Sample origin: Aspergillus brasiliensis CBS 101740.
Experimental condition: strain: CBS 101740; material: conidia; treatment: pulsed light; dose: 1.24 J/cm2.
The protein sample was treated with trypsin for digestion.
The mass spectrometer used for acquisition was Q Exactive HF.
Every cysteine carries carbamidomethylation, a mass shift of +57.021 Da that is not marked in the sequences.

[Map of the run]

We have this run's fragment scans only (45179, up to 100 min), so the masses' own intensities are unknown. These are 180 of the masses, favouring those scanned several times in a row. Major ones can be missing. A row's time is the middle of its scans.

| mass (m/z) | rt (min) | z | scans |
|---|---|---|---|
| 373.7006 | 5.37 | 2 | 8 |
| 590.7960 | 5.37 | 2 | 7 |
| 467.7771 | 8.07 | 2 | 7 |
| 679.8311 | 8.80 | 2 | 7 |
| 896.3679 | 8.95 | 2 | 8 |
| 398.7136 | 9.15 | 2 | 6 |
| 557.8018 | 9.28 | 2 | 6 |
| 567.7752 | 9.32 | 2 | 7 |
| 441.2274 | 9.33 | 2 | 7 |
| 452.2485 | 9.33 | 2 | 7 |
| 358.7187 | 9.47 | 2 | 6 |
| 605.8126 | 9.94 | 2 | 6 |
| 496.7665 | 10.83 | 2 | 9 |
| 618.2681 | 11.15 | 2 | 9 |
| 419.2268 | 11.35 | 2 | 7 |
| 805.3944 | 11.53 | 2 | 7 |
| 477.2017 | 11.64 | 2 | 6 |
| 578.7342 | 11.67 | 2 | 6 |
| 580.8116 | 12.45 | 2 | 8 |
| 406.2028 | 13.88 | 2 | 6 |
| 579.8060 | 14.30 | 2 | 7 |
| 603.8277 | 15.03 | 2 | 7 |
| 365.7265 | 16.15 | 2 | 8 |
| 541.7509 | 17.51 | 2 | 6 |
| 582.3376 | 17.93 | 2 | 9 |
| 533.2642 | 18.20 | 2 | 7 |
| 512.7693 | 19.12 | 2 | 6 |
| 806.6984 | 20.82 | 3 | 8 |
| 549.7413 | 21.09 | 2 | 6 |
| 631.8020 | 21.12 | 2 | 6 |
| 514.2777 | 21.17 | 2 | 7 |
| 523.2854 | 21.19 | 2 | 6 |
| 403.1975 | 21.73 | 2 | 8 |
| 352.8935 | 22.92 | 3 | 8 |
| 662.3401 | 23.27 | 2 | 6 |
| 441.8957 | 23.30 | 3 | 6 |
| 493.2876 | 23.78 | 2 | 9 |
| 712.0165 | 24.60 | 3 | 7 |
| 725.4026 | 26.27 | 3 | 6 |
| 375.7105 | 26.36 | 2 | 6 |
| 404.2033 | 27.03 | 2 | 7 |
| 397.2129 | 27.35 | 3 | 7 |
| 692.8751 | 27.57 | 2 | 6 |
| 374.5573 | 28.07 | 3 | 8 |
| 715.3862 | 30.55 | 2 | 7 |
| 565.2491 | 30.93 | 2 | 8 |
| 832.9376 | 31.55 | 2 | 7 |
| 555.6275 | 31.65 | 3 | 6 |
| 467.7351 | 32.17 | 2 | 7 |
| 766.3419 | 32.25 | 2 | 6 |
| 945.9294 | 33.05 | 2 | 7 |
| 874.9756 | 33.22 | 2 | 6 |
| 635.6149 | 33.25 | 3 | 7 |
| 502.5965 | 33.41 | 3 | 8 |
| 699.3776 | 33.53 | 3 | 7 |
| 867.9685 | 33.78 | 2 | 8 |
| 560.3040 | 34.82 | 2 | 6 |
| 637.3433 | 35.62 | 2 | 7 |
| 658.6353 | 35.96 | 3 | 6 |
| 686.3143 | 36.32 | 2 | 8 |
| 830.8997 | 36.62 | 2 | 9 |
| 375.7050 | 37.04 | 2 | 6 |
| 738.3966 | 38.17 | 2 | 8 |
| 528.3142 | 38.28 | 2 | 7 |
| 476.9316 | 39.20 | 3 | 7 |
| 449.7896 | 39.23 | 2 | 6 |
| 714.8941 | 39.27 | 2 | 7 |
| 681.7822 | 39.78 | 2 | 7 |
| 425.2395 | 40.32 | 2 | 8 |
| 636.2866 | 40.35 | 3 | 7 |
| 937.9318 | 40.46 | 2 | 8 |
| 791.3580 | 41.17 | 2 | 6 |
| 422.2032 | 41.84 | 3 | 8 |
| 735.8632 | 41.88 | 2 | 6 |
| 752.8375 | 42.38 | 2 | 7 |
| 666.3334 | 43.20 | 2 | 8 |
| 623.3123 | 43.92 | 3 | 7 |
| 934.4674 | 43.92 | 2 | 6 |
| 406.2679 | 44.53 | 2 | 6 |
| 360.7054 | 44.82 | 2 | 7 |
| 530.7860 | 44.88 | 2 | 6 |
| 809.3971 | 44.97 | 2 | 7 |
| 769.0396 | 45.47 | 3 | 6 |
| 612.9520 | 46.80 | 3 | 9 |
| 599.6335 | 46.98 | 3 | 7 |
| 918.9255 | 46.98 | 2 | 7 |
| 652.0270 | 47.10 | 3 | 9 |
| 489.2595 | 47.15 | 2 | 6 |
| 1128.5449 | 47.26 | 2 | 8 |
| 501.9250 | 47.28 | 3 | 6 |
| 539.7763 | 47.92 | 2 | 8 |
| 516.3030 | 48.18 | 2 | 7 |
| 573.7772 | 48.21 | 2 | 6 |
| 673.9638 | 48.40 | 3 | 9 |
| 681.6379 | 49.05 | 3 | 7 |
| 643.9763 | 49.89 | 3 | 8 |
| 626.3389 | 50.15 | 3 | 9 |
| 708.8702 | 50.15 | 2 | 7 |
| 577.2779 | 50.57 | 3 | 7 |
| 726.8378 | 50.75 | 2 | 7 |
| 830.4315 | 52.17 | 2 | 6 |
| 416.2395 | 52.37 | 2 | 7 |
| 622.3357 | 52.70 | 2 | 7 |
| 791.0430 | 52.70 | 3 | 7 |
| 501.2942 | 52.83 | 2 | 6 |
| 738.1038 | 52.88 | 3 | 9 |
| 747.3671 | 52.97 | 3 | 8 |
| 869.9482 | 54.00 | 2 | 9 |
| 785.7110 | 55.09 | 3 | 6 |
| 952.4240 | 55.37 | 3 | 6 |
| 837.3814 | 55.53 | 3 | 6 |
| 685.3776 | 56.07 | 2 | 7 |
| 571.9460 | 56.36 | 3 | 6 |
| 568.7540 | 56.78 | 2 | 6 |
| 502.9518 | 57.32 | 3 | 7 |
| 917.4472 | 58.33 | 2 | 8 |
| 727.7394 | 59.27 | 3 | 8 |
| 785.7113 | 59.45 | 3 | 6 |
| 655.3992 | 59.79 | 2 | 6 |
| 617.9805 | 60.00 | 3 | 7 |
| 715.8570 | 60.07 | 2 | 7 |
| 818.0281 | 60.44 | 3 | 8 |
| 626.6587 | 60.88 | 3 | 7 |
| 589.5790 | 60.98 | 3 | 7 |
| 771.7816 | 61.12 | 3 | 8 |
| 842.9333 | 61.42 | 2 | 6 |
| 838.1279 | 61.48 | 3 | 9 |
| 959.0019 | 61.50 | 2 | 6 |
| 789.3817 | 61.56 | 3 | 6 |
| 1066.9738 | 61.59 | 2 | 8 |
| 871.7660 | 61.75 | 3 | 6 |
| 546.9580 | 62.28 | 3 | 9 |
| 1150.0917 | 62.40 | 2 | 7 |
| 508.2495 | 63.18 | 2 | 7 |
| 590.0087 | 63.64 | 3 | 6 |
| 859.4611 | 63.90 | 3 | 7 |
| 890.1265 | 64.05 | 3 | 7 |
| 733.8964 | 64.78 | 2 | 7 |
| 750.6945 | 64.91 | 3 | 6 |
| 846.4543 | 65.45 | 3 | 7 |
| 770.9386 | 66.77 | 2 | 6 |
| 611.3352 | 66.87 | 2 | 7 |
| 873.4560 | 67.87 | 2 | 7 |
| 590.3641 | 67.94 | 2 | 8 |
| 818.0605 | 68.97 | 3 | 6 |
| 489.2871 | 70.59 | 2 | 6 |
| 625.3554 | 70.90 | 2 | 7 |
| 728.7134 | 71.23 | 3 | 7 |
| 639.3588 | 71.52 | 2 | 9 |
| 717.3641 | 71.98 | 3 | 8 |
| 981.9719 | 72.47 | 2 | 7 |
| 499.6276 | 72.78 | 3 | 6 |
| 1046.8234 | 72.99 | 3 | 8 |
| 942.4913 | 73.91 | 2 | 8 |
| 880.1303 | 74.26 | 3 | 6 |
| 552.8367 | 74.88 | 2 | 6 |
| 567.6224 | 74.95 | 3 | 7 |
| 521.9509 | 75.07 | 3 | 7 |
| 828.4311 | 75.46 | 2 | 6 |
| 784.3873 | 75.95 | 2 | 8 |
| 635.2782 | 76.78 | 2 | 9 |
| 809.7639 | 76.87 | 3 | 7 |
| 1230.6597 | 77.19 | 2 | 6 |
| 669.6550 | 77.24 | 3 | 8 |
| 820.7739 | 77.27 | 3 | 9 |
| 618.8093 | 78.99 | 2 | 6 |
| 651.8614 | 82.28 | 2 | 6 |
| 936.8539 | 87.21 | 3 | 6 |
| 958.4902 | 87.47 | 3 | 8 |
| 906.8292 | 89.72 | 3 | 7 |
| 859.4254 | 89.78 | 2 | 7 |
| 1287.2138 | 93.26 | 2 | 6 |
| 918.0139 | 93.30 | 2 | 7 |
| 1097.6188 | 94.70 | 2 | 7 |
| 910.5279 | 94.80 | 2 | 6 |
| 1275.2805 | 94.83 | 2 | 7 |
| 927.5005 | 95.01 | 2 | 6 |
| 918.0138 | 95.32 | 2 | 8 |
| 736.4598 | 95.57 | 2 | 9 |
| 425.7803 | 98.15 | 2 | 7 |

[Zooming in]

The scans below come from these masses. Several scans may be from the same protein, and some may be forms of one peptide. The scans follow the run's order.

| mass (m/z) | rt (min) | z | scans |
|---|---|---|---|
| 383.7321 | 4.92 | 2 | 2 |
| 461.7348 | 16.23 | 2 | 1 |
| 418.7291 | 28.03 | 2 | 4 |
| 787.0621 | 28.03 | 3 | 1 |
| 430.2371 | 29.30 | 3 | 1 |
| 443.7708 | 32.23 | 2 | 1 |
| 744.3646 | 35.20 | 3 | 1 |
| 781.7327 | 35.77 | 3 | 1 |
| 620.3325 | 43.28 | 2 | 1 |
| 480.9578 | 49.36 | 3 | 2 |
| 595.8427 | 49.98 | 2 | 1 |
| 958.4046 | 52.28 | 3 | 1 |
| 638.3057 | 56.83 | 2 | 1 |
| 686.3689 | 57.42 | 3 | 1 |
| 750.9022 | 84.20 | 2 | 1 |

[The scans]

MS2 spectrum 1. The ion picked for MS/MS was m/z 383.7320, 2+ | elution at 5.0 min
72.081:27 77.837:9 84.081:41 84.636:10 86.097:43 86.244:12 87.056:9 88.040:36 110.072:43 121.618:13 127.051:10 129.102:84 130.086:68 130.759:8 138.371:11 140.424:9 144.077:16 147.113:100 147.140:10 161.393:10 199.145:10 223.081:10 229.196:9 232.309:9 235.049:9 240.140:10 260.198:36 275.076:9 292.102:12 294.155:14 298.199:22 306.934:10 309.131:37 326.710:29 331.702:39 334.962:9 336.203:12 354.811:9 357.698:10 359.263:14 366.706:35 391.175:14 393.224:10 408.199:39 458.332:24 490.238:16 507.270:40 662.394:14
Matched peaks:
ion	m/z
imm. V	72.081
imm. K-NH3	84.081
imm. L/I	86.097
a1	87.056
imm. H	110.072
y1-H2O	129.102
y1-NH3	130.086
a2	144.077
y1	147.113
internal VV	199.145
y2	260.198
b3-NH3	292.102
internal GHV	294.155
y5^2	298.199
b3	309.131
y6^2	326.710
internal HVV	336.203
y3	359.263
b4-NH3	391.175
internal GHVV	393.224
b4	408.199
y4	458.332
b5-NH3	490.238
b5	507.270
Potential peptides:
  NGHVVIK, 99%
Protein: Eukaryotic translation initiation factor 5A (ASPBRDRAFT_40413, A0A1L9UUD4)

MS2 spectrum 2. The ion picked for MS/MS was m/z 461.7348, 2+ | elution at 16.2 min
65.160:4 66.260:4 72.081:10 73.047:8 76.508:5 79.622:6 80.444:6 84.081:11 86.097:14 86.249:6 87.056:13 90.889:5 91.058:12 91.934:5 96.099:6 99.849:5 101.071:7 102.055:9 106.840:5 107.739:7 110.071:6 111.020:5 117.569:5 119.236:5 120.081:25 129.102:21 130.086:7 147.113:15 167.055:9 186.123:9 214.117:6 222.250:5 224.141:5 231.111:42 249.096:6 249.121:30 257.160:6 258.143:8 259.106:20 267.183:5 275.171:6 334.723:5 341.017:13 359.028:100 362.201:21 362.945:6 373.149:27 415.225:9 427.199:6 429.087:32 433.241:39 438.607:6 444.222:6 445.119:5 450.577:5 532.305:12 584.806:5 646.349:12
Matched peaks:
ion	m/z
imm. V	72.081
imm. K-NH3	84.081
imm. N	87.056
imm. Q	101.071
a1	102.055
imm. F	120.081
y1-H2O	129.102
y1-NH3	130.086
y1	147.113
a2	249.121
y2-H2O	257.160
y2-NH3	258.143
b2-H2O	259.106
y2	275.171
y3	362.201
b3-H2O	373.149
y4-H2O	415.225
y4	433.241
y5	532.305
y6	646.349
Potential peptides:
  EFNVASQK, 99%
Protein: Mitochondrial thiamine pyrophosphate carrier 1 (ASPBRDRAFT_143710, A0A1L9UVA5)

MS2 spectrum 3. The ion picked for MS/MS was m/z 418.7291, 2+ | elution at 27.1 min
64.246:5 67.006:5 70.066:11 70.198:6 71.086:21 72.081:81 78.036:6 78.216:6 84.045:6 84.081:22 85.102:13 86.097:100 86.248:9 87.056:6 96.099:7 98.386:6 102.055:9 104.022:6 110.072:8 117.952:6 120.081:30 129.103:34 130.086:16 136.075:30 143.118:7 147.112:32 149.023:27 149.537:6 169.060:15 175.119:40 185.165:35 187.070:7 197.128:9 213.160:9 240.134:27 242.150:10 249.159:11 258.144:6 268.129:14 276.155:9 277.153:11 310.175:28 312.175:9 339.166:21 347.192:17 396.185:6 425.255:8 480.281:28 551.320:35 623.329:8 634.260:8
Matched peaks:
ion	m/z
imm. V	72.081
imm. E-H2O	84.045
imm. K-NH3	84.081
imm. L/I	86.097
a1	102.055
y1-H2O	129.103
y1-NH3	130.086
imm. Y	136.075
y1	147.112
b2-H2O	169.060
b2	187.070
internal AGL	242.150
internal LY-CO	249.159
a3	258.144
b3-H2O	268.129
internal LY	277.153
y2	310.175
b4-H2O	339.166
b5-H2O	396.185
y4	480.281
y5	551.320
Potential peptides:
  EGVAGLYK, 90%
Protein: Mitochondrial thiamine pyrophosphate carrier 1 (ASPBRDRAFT_143710, A0A1L9UVA5)

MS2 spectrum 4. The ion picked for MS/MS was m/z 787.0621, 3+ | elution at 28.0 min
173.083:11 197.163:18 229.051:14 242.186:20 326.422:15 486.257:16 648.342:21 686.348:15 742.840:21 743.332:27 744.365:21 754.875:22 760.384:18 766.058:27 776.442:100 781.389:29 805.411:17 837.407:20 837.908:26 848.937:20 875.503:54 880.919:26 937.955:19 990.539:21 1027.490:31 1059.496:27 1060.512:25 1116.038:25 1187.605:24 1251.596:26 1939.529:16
Matched peaks:
ion	m/z
b2	242.186
b4	486.257
b13^2	742.840
y19^3	744.365
y6	776.442
precursor-NH3^3	781.389
y14-CH4SO^2	805.411
y14^2	837.407
y14^2 isotope	837.908
y7	875.503
y15^2	880.919
y8	990.539
y18^2	1059.496
y19^2	1116.038
y10	1251.596
Potential peptides:
  KLEDLSPSTHNM(ox)DVPNVYRK, 90%
Protein: Eukaryotic translation initiation factor 5A (ASPBRDRAFT_40413, A0A1L9UUD4)

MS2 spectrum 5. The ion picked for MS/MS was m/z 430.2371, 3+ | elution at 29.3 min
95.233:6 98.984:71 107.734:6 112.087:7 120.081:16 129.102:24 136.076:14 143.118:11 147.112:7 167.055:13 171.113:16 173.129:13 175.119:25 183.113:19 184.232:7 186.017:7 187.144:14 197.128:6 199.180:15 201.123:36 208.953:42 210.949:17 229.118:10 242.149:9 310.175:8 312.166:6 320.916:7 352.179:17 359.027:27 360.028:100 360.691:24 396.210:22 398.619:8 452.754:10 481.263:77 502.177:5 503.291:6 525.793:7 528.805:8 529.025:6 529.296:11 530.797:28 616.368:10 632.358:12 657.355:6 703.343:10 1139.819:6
Matched peaks:
ion	m/z
imm. R-NH3	112.087
imm. Y	136.076
y1	175.119
a2	201.123
b2	229.118
internal GLA	242.149
b3-H2O	310.175
y4^2	312.166
y5-NH3^2	352.179
y5^2	360.691
y6^2	396.210
y7^2	452.754
y8^2	481.263
y9^2	530.797
Potential peptides:
  EVVGLAPYERR, 99%
Protein: 60S ribosomal protein L36 (ASPBRDRAFT_128102, A0A1L9UI65)

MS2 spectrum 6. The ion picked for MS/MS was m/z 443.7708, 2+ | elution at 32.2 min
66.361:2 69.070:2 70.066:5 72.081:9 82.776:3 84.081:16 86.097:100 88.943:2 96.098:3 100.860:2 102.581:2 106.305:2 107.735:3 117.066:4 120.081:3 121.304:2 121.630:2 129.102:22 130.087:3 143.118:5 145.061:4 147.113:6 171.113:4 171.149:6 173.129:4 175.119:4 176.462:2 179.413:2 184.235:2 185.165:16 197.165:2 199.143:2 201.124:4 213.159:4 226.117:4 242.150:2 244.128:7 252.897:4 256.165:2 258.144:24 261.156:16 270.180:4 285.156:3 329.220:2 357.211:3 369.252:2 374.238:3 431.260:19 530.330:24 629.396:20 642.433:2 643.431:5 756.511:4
Matched peaks:
ion	m/z
imm. V	72.081
imm. K-NH3	84.081
imm. L/I	86.097
a2	117.066
y1-H2O	129.102
y1-NH3	130.087
internal GI-CO	143.118
b2	145.061
y1	147.113
internal GI	171.113
internal VV-CO	171.149
internal IV-CO	185.165
internal VV	199.143
internal IV	213.159
y2-NH3	244.128
internal VVG	256.165
b3	258.144
y2	261.156
internal GIV	270.180
internal GLN	285.156
a4	329.220
b4	357.211
internal GIVV	369.252
y3	374.238
y4	431.260
y5	530.330
y6	629.396
Potential peptides:
  SGIVVGLNK, 99%
Protein: 60S ribosomal protein L36 (ASPBRDRAFT_128102, A0A1L9UI65)

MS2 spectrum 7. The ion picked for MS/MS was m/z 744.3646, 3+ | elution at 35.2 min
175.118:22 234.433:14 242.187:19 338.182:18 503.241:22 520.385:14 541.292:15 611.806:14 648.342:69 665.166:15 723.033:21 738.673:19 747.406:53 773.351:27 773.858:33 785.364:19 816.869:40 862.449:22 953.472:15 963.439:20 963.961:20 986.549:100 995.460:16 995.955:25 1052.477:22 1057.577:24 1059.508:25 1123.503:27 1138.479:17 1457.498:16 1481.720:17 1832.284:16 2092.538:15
Relative to scan 4, the neutral mass is about 128.09 Da lighter. The peaks in common include that scan's b2. Shifted by that mass, divided by the ion's charge: that scan's y6 to 648.342 (y5 here), y7 to 747.406 (y6 here), y8 to 862.449 (y7 here), y10 to 1123.503 (y9 here), y14^2 to 773.351 (y13^2 here).
Matched peaks:
ion	m/z
y1	175.118
b2	242.187
y2	338.182
b11^2	611.806
y5	648.342
precursor-CH4SO^3	723.033
precursor-NH3^3	738.673
y6	747.406
y13^2	773.351
y13^2 isotope	773.858
y14^2	816.869
y7	862.449
y17^2	995.460
y17^2 isotope	995.955
y9	1123.503
Potential peptides:
  KLEDLSPSTHNM(ox)DVPNVYR, 99%
Protein: Eukaryotic translation initiation factor 5A (ASPBRDRAFT_40413, A0A1L9UUD4)

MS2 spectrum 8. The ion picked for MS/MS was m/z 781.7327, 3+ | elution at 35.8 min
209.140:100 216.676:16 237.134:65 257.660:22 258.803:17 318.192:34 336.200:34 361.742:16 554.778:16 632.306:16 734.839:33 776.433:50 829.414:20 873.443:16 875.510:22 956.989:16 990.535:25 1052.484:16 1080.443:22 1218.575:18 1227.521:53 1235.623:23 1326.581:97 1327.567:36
Compared with scan 4, the neutral mass is about 15.99 Da lighter. The peaks in common include that scan's y6, y7 and y8. Moved by the same mass, divided by the ion's charge: that scan's b13^2 to 734.839, y10 to 1235.623, y14^2 to 829.414.
Matched peaks:
ion	m/z
b10^2	554.778
b13^2	734.839
y6	776.433
y14^2	829.414
y7	875.510
y8	990.535
y10-NH3	1218.575
y10	1235.623
Potential peptides:
  KLEDLSPSTHNMDVPNVYRK, 90%
Protein: Eukaryotic translation initiation factor 5A (ASPBRDRAFT_40413, A0A1L9UUD4)

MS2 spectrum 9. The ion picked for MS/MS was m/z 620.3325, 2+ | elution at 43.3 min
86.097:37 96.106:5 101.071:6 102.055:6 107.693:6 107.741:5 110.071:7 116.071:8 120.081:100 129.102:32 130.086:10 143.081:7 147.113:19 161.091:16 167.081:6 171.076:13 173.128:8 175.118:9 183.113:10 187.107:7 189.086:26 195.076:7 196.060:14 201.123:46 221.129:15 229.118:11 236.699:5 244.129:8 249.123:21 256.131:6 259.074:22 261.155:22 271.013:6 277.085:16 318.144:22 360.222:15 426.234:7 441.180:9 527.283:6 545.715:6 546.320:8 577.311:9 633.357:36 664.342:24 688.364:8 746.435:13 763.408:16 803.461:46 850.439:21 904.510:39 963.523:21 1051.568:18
Matched peaks:
ion	m/z
imm. L/I	86.097
imm. F	120.081
y1-H2O	129.102
y1-NH3	130.086
y1	147.113
a2	161.091
b2-H2O	171.076
internal IS-CO	173.128
internal IS-H2O	183.113
internal SV	187.107
b2	189.086
internal IS	201.123
internal TF-CO	221.129
y2-NH3	244.129
internal TF	249.123
y2	261.155
b3-H2O	318.144
y3	360.222
y5	546.320
y6	633.357
y7	746.435
y8	803.461
y9	904.510
y10	1051.568
Potential peptides:
  STFTGISSVVNK, 99%
Protein: Mitochondrial thiamine pyrophosphate carrier 1 (ASPBRDRAFT_143710, A0A1L9UVA5)
Likely co-fragmented peptide: EM(ox)LSVSGTIMR/2 at m/z 620.31, with y1 175.118, b2 277.085, y5 577.311, y6 664.342, y7 763.408, y8 850.439, y9 963.523

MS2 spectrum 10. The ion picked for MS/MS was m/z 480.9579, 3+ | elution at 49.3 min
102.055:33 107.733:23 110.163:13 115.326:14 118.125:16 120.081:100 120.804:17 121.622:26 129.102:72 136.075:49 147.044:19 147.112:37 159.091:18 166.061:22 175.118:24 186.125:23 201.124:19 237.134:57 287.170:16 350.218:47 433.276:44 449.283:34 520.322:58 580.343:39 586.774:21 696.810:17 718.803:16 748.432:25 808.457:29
Matched peaks:
ion	m/z
imm. F	120.081
y1-H2O	129.102
y1	147.112
internal GK	186.125
b2	237.134
internal TGK	287.170
b3	350.218
y4	433.276
b4	449.283
b5	520.322
y5	580.343
b7	748.432
y7	808.457
Potential peptides:
  VHIVAIDIFTGKK, 99%
Protein: Eukaryotic translation initiation factor 5A (ASPBRDRAFT_40413, A0A1L9UUD4)

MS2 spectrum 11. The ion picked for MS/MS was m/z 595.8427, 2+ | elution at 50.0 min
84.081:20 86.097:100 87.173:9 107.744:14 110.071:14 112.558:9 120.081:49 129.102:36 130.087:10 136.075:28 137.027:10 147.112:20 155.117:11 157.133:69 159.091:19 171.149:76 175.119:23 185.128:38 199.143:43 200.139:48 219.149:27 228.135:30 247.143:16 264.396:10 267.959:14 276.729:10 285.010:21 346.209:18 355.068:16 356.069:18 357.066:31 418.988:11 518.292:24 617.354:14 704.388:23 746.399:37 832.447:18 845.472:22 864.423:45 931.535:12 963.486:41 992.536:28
Matched peaks:
ion	m/z
imm. K-NH3	84.081
imm. L/I	86.097
imm. F	120.081
y1-H2O	129.102
y1-NH3	130.087
y1	147.112
a2	171.149
b2	199.143
b3	346.209
y5	518.292
y7	746.399
y8	845.472
y9	992.536
Potential peptides:
  VVFVIDQGVSK, 99%
Protein: Chromatin remodeling complex subunit (ASPBRDRAFT_193930, A0A1L9UU70)
Likely co-fragmented peptide: NLVCSDLLTR/2 at m/z 595.82, with y1 175.119, b2 228.135, y5 617.354, y6 704.388, y7 864.423, y8 963.486

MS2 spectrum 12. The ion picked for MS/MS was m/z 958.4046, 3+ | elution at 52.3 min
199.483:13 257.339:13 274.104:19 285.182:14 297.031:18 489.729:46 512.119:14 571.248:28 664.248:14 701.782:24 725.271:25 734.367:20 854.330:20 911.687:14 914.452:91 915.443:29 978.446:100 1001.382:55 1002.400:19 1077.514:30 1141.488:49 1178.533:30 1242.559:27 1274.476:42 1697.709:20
Matched peaks:
ion	m/z
internal SAD	274.104
y8^2	489.729
b12-H2O^2	664.248
b13^2	701.782
b6	725.271
y6	734.367
b7-H2O	854.330
y8-CH4SO	914.452
y8	978.446
b8	1001.382
y9-CH4SO	1077.514
y10	1242.559
b11	1274.476
y16-NH3	1697.709
Potential peptides:
  (ac)-ADEHETFESADAGASATYPM(ox)QCSALR, 90%
Protein: Eukaryotic translation initiation factor 5A (ASPBRDRAFT_40413, A0A1L9UUD4)

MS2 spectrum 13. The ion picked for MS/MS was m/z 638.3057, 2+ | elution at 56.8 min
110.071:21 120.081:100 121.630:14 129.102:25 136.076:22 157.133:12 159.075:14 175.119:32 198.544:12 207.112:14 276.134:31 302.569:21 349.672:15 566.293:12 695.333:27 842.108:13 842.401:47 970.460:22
Matched peaks:
ion	m/z
imm. F	120.081
imm. Y	136.076
b2	159.075
y1	175.119
internal FQ	276.134
y4	566.293
y5	695.333
y6	842.401
y7	970.460
Potential peptides:
  ASFQFEEYVR, 99%
Protein: Chromatin remodeling complex subunit (ASPBRDRAFT_193930, A0A1L9UU70)

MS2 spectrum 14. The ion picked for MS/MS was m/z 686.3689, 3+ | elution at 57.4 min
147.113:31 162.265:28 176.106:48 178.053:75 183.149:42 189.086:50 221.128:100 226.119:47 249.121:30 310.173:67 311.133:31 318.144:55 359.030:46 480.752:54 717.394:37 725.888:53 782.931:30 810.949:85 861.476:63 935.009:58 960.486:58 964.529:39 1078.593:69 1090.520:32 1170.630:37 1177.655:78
Compared with scan 9, the neutral mass is about 817.43 Da heavier. Shared peaks include scan 9's b2 and y1. Moved by the same mass: that scan's y2 to 1078.593 (y10 here), y3 to 1177.655 (y11 here).
Matched peaks:
ion	m/z
y1	147.113
b2	189.086
internal TF-CO	221.128
internal TF	249.121
y2	310.173
b3-H2O	318.144
y14-NH3^2	717.394
y14^2	725.888
y16^2	810.949
y17^2	861.476
y18^2	935.009
y9	964.529
y10	1078.593
y11	1177.655
Potential peptides:
  STFTGISSVVNKEGVAGLYK, 90%
Protein: Mitochondrial thiamine pyrophosphate carrier 1 (ASPBRDRAFT_143710, A0A1L9UVA5)

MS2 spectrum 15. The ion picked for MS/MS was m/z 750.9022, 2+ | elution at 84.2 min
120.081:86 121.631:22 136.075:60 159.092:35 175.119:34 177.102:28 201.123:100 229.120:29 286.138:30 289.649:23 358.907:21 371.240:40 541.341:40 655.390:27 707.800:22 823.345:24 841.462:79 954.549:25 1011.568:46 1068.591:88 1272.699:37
Matched peaks:
ion	m/z
imm. F	120.081
imm. W	159.092
y1	175.119
a2	201.123
b2	229.120
b3	286.138
y3	371.240
y5	541.341
y6	655.390
y7	841.462
y8	954.549
y9	1011.568
y10	1068.591
y12	1272.699
Potential peptides:
  DIGFGGLWNGLPVR, 99%
Protein: Mitochondrial thiamine pyrophosphate carrier 1 (ASPBRDRAFT_143710, A0A1L9UVA5)

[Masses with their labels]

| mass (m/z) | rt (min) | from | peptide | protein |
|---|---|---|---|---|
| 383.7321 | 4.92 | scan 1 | NGHVVIK | Eukaryotic translation initiation factor 5A (A0A1L9UUD4) |
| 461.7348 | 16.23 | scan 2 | EFNVASQK | Mitochondrial thiamine pyrophosphate carrier 1 (A0A1L9UVA5) |
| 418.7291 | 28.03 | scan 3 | EGVAGLYK | Mitochondrial thiamine pyrophosphate carrier 1 (A0A1L9UVA5) |
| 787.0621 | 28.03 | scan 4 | KLEDLSPSTHNM(ox)DVPNVYRK | Eukaryotic translation initiation factor 5A (A0A1L9UUD4) |
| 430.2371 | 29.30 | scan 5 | EVVGLAPYERR | 60S ribosomal protein L36 (A0A1L9UI65) |
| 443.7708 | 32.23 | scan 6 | SGIVVGLNK | 60S ribosomal protein L36 (A0A1L9UI65) |
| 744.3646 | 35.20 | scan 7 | KLEDLSPSTHNM(ox)DVPNVYR | Eukaryotic translation initiation factor 5A (A0A1L9UUD4) |
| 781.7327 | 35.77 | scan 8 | KLEDLSPSTHNMDVPNVYRK | Eukaryotic translation initiation factor 5A (A0A1L9UUD4) |
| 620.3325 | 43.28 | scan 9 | STFTGISSVVNK | Mitochondrial thiamine pyrophosphate carrier 1 (A0A1L9UVA5) |
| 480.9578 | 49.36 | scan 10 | VHIVAIDIFTGKK | Eukaryotic translation initiation factor 5A (A0A1L9UUD4) |
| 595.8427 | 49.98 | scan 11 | VVFVIDQGVSK | Chromatin remodeling complex subunit (A0A1L9UU70) |
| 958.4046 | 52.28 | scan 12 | (ac)-ADEHETFESADAGASATYPM(ox)QCSALR | Eukaryotic translation initiation factor 5A (A0A1L9UUD4) |
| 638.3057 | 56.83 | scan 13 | ASFQFEEYVR | Chromatin remodeling complex subunit (A0A1L9UU70) |
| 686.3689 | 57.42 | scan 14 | STFTGISSVVNKEGVAGLYK | Mitochondrial thiamine pyrophosphate carrier 1 (A0A1L9UVA5) |
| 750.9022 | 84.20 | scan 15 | DIGFGGLWNGLPVR | Mitochondrial thiamine pyrophosphate carrier 1 (A0A1L9UVA5) |

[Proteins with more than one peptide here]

- Scans 1, 4, 7, 8, 10 and 12: 5 peptides of Eukaryotic translation initiation factor 5A (ASPBRDRAFT_40413, A0A1L9UUD4). These scans cover residues 2-27, 29-35 and 57-88 of its 159 residues.
- Scans 2, 3, 9, 14 and 15: 5 peptides of Mitochondrial thiamine pyrophosphate carrier 1 (ASPBRDRAFT_143710, A0A1L9UVA5). These scans cover residues 61-68, 219-238 and 330-343 of its 378 residues.
- Scans 5 and 6: 2 peptides of 60S ribosomal protein L36 (ASPBRDRAFT_128102, A0A1L9UI65). These scans cover residues 6-14 and 48-58 of its 105 residues.
- Scans 11 and 13: 2 peptides of Chromatin remodeling complex subunit (ASPBRDRAFT_193930, A0A1L9UU70). These scans cover residues 394-403 and 637-647 of its 668 residues.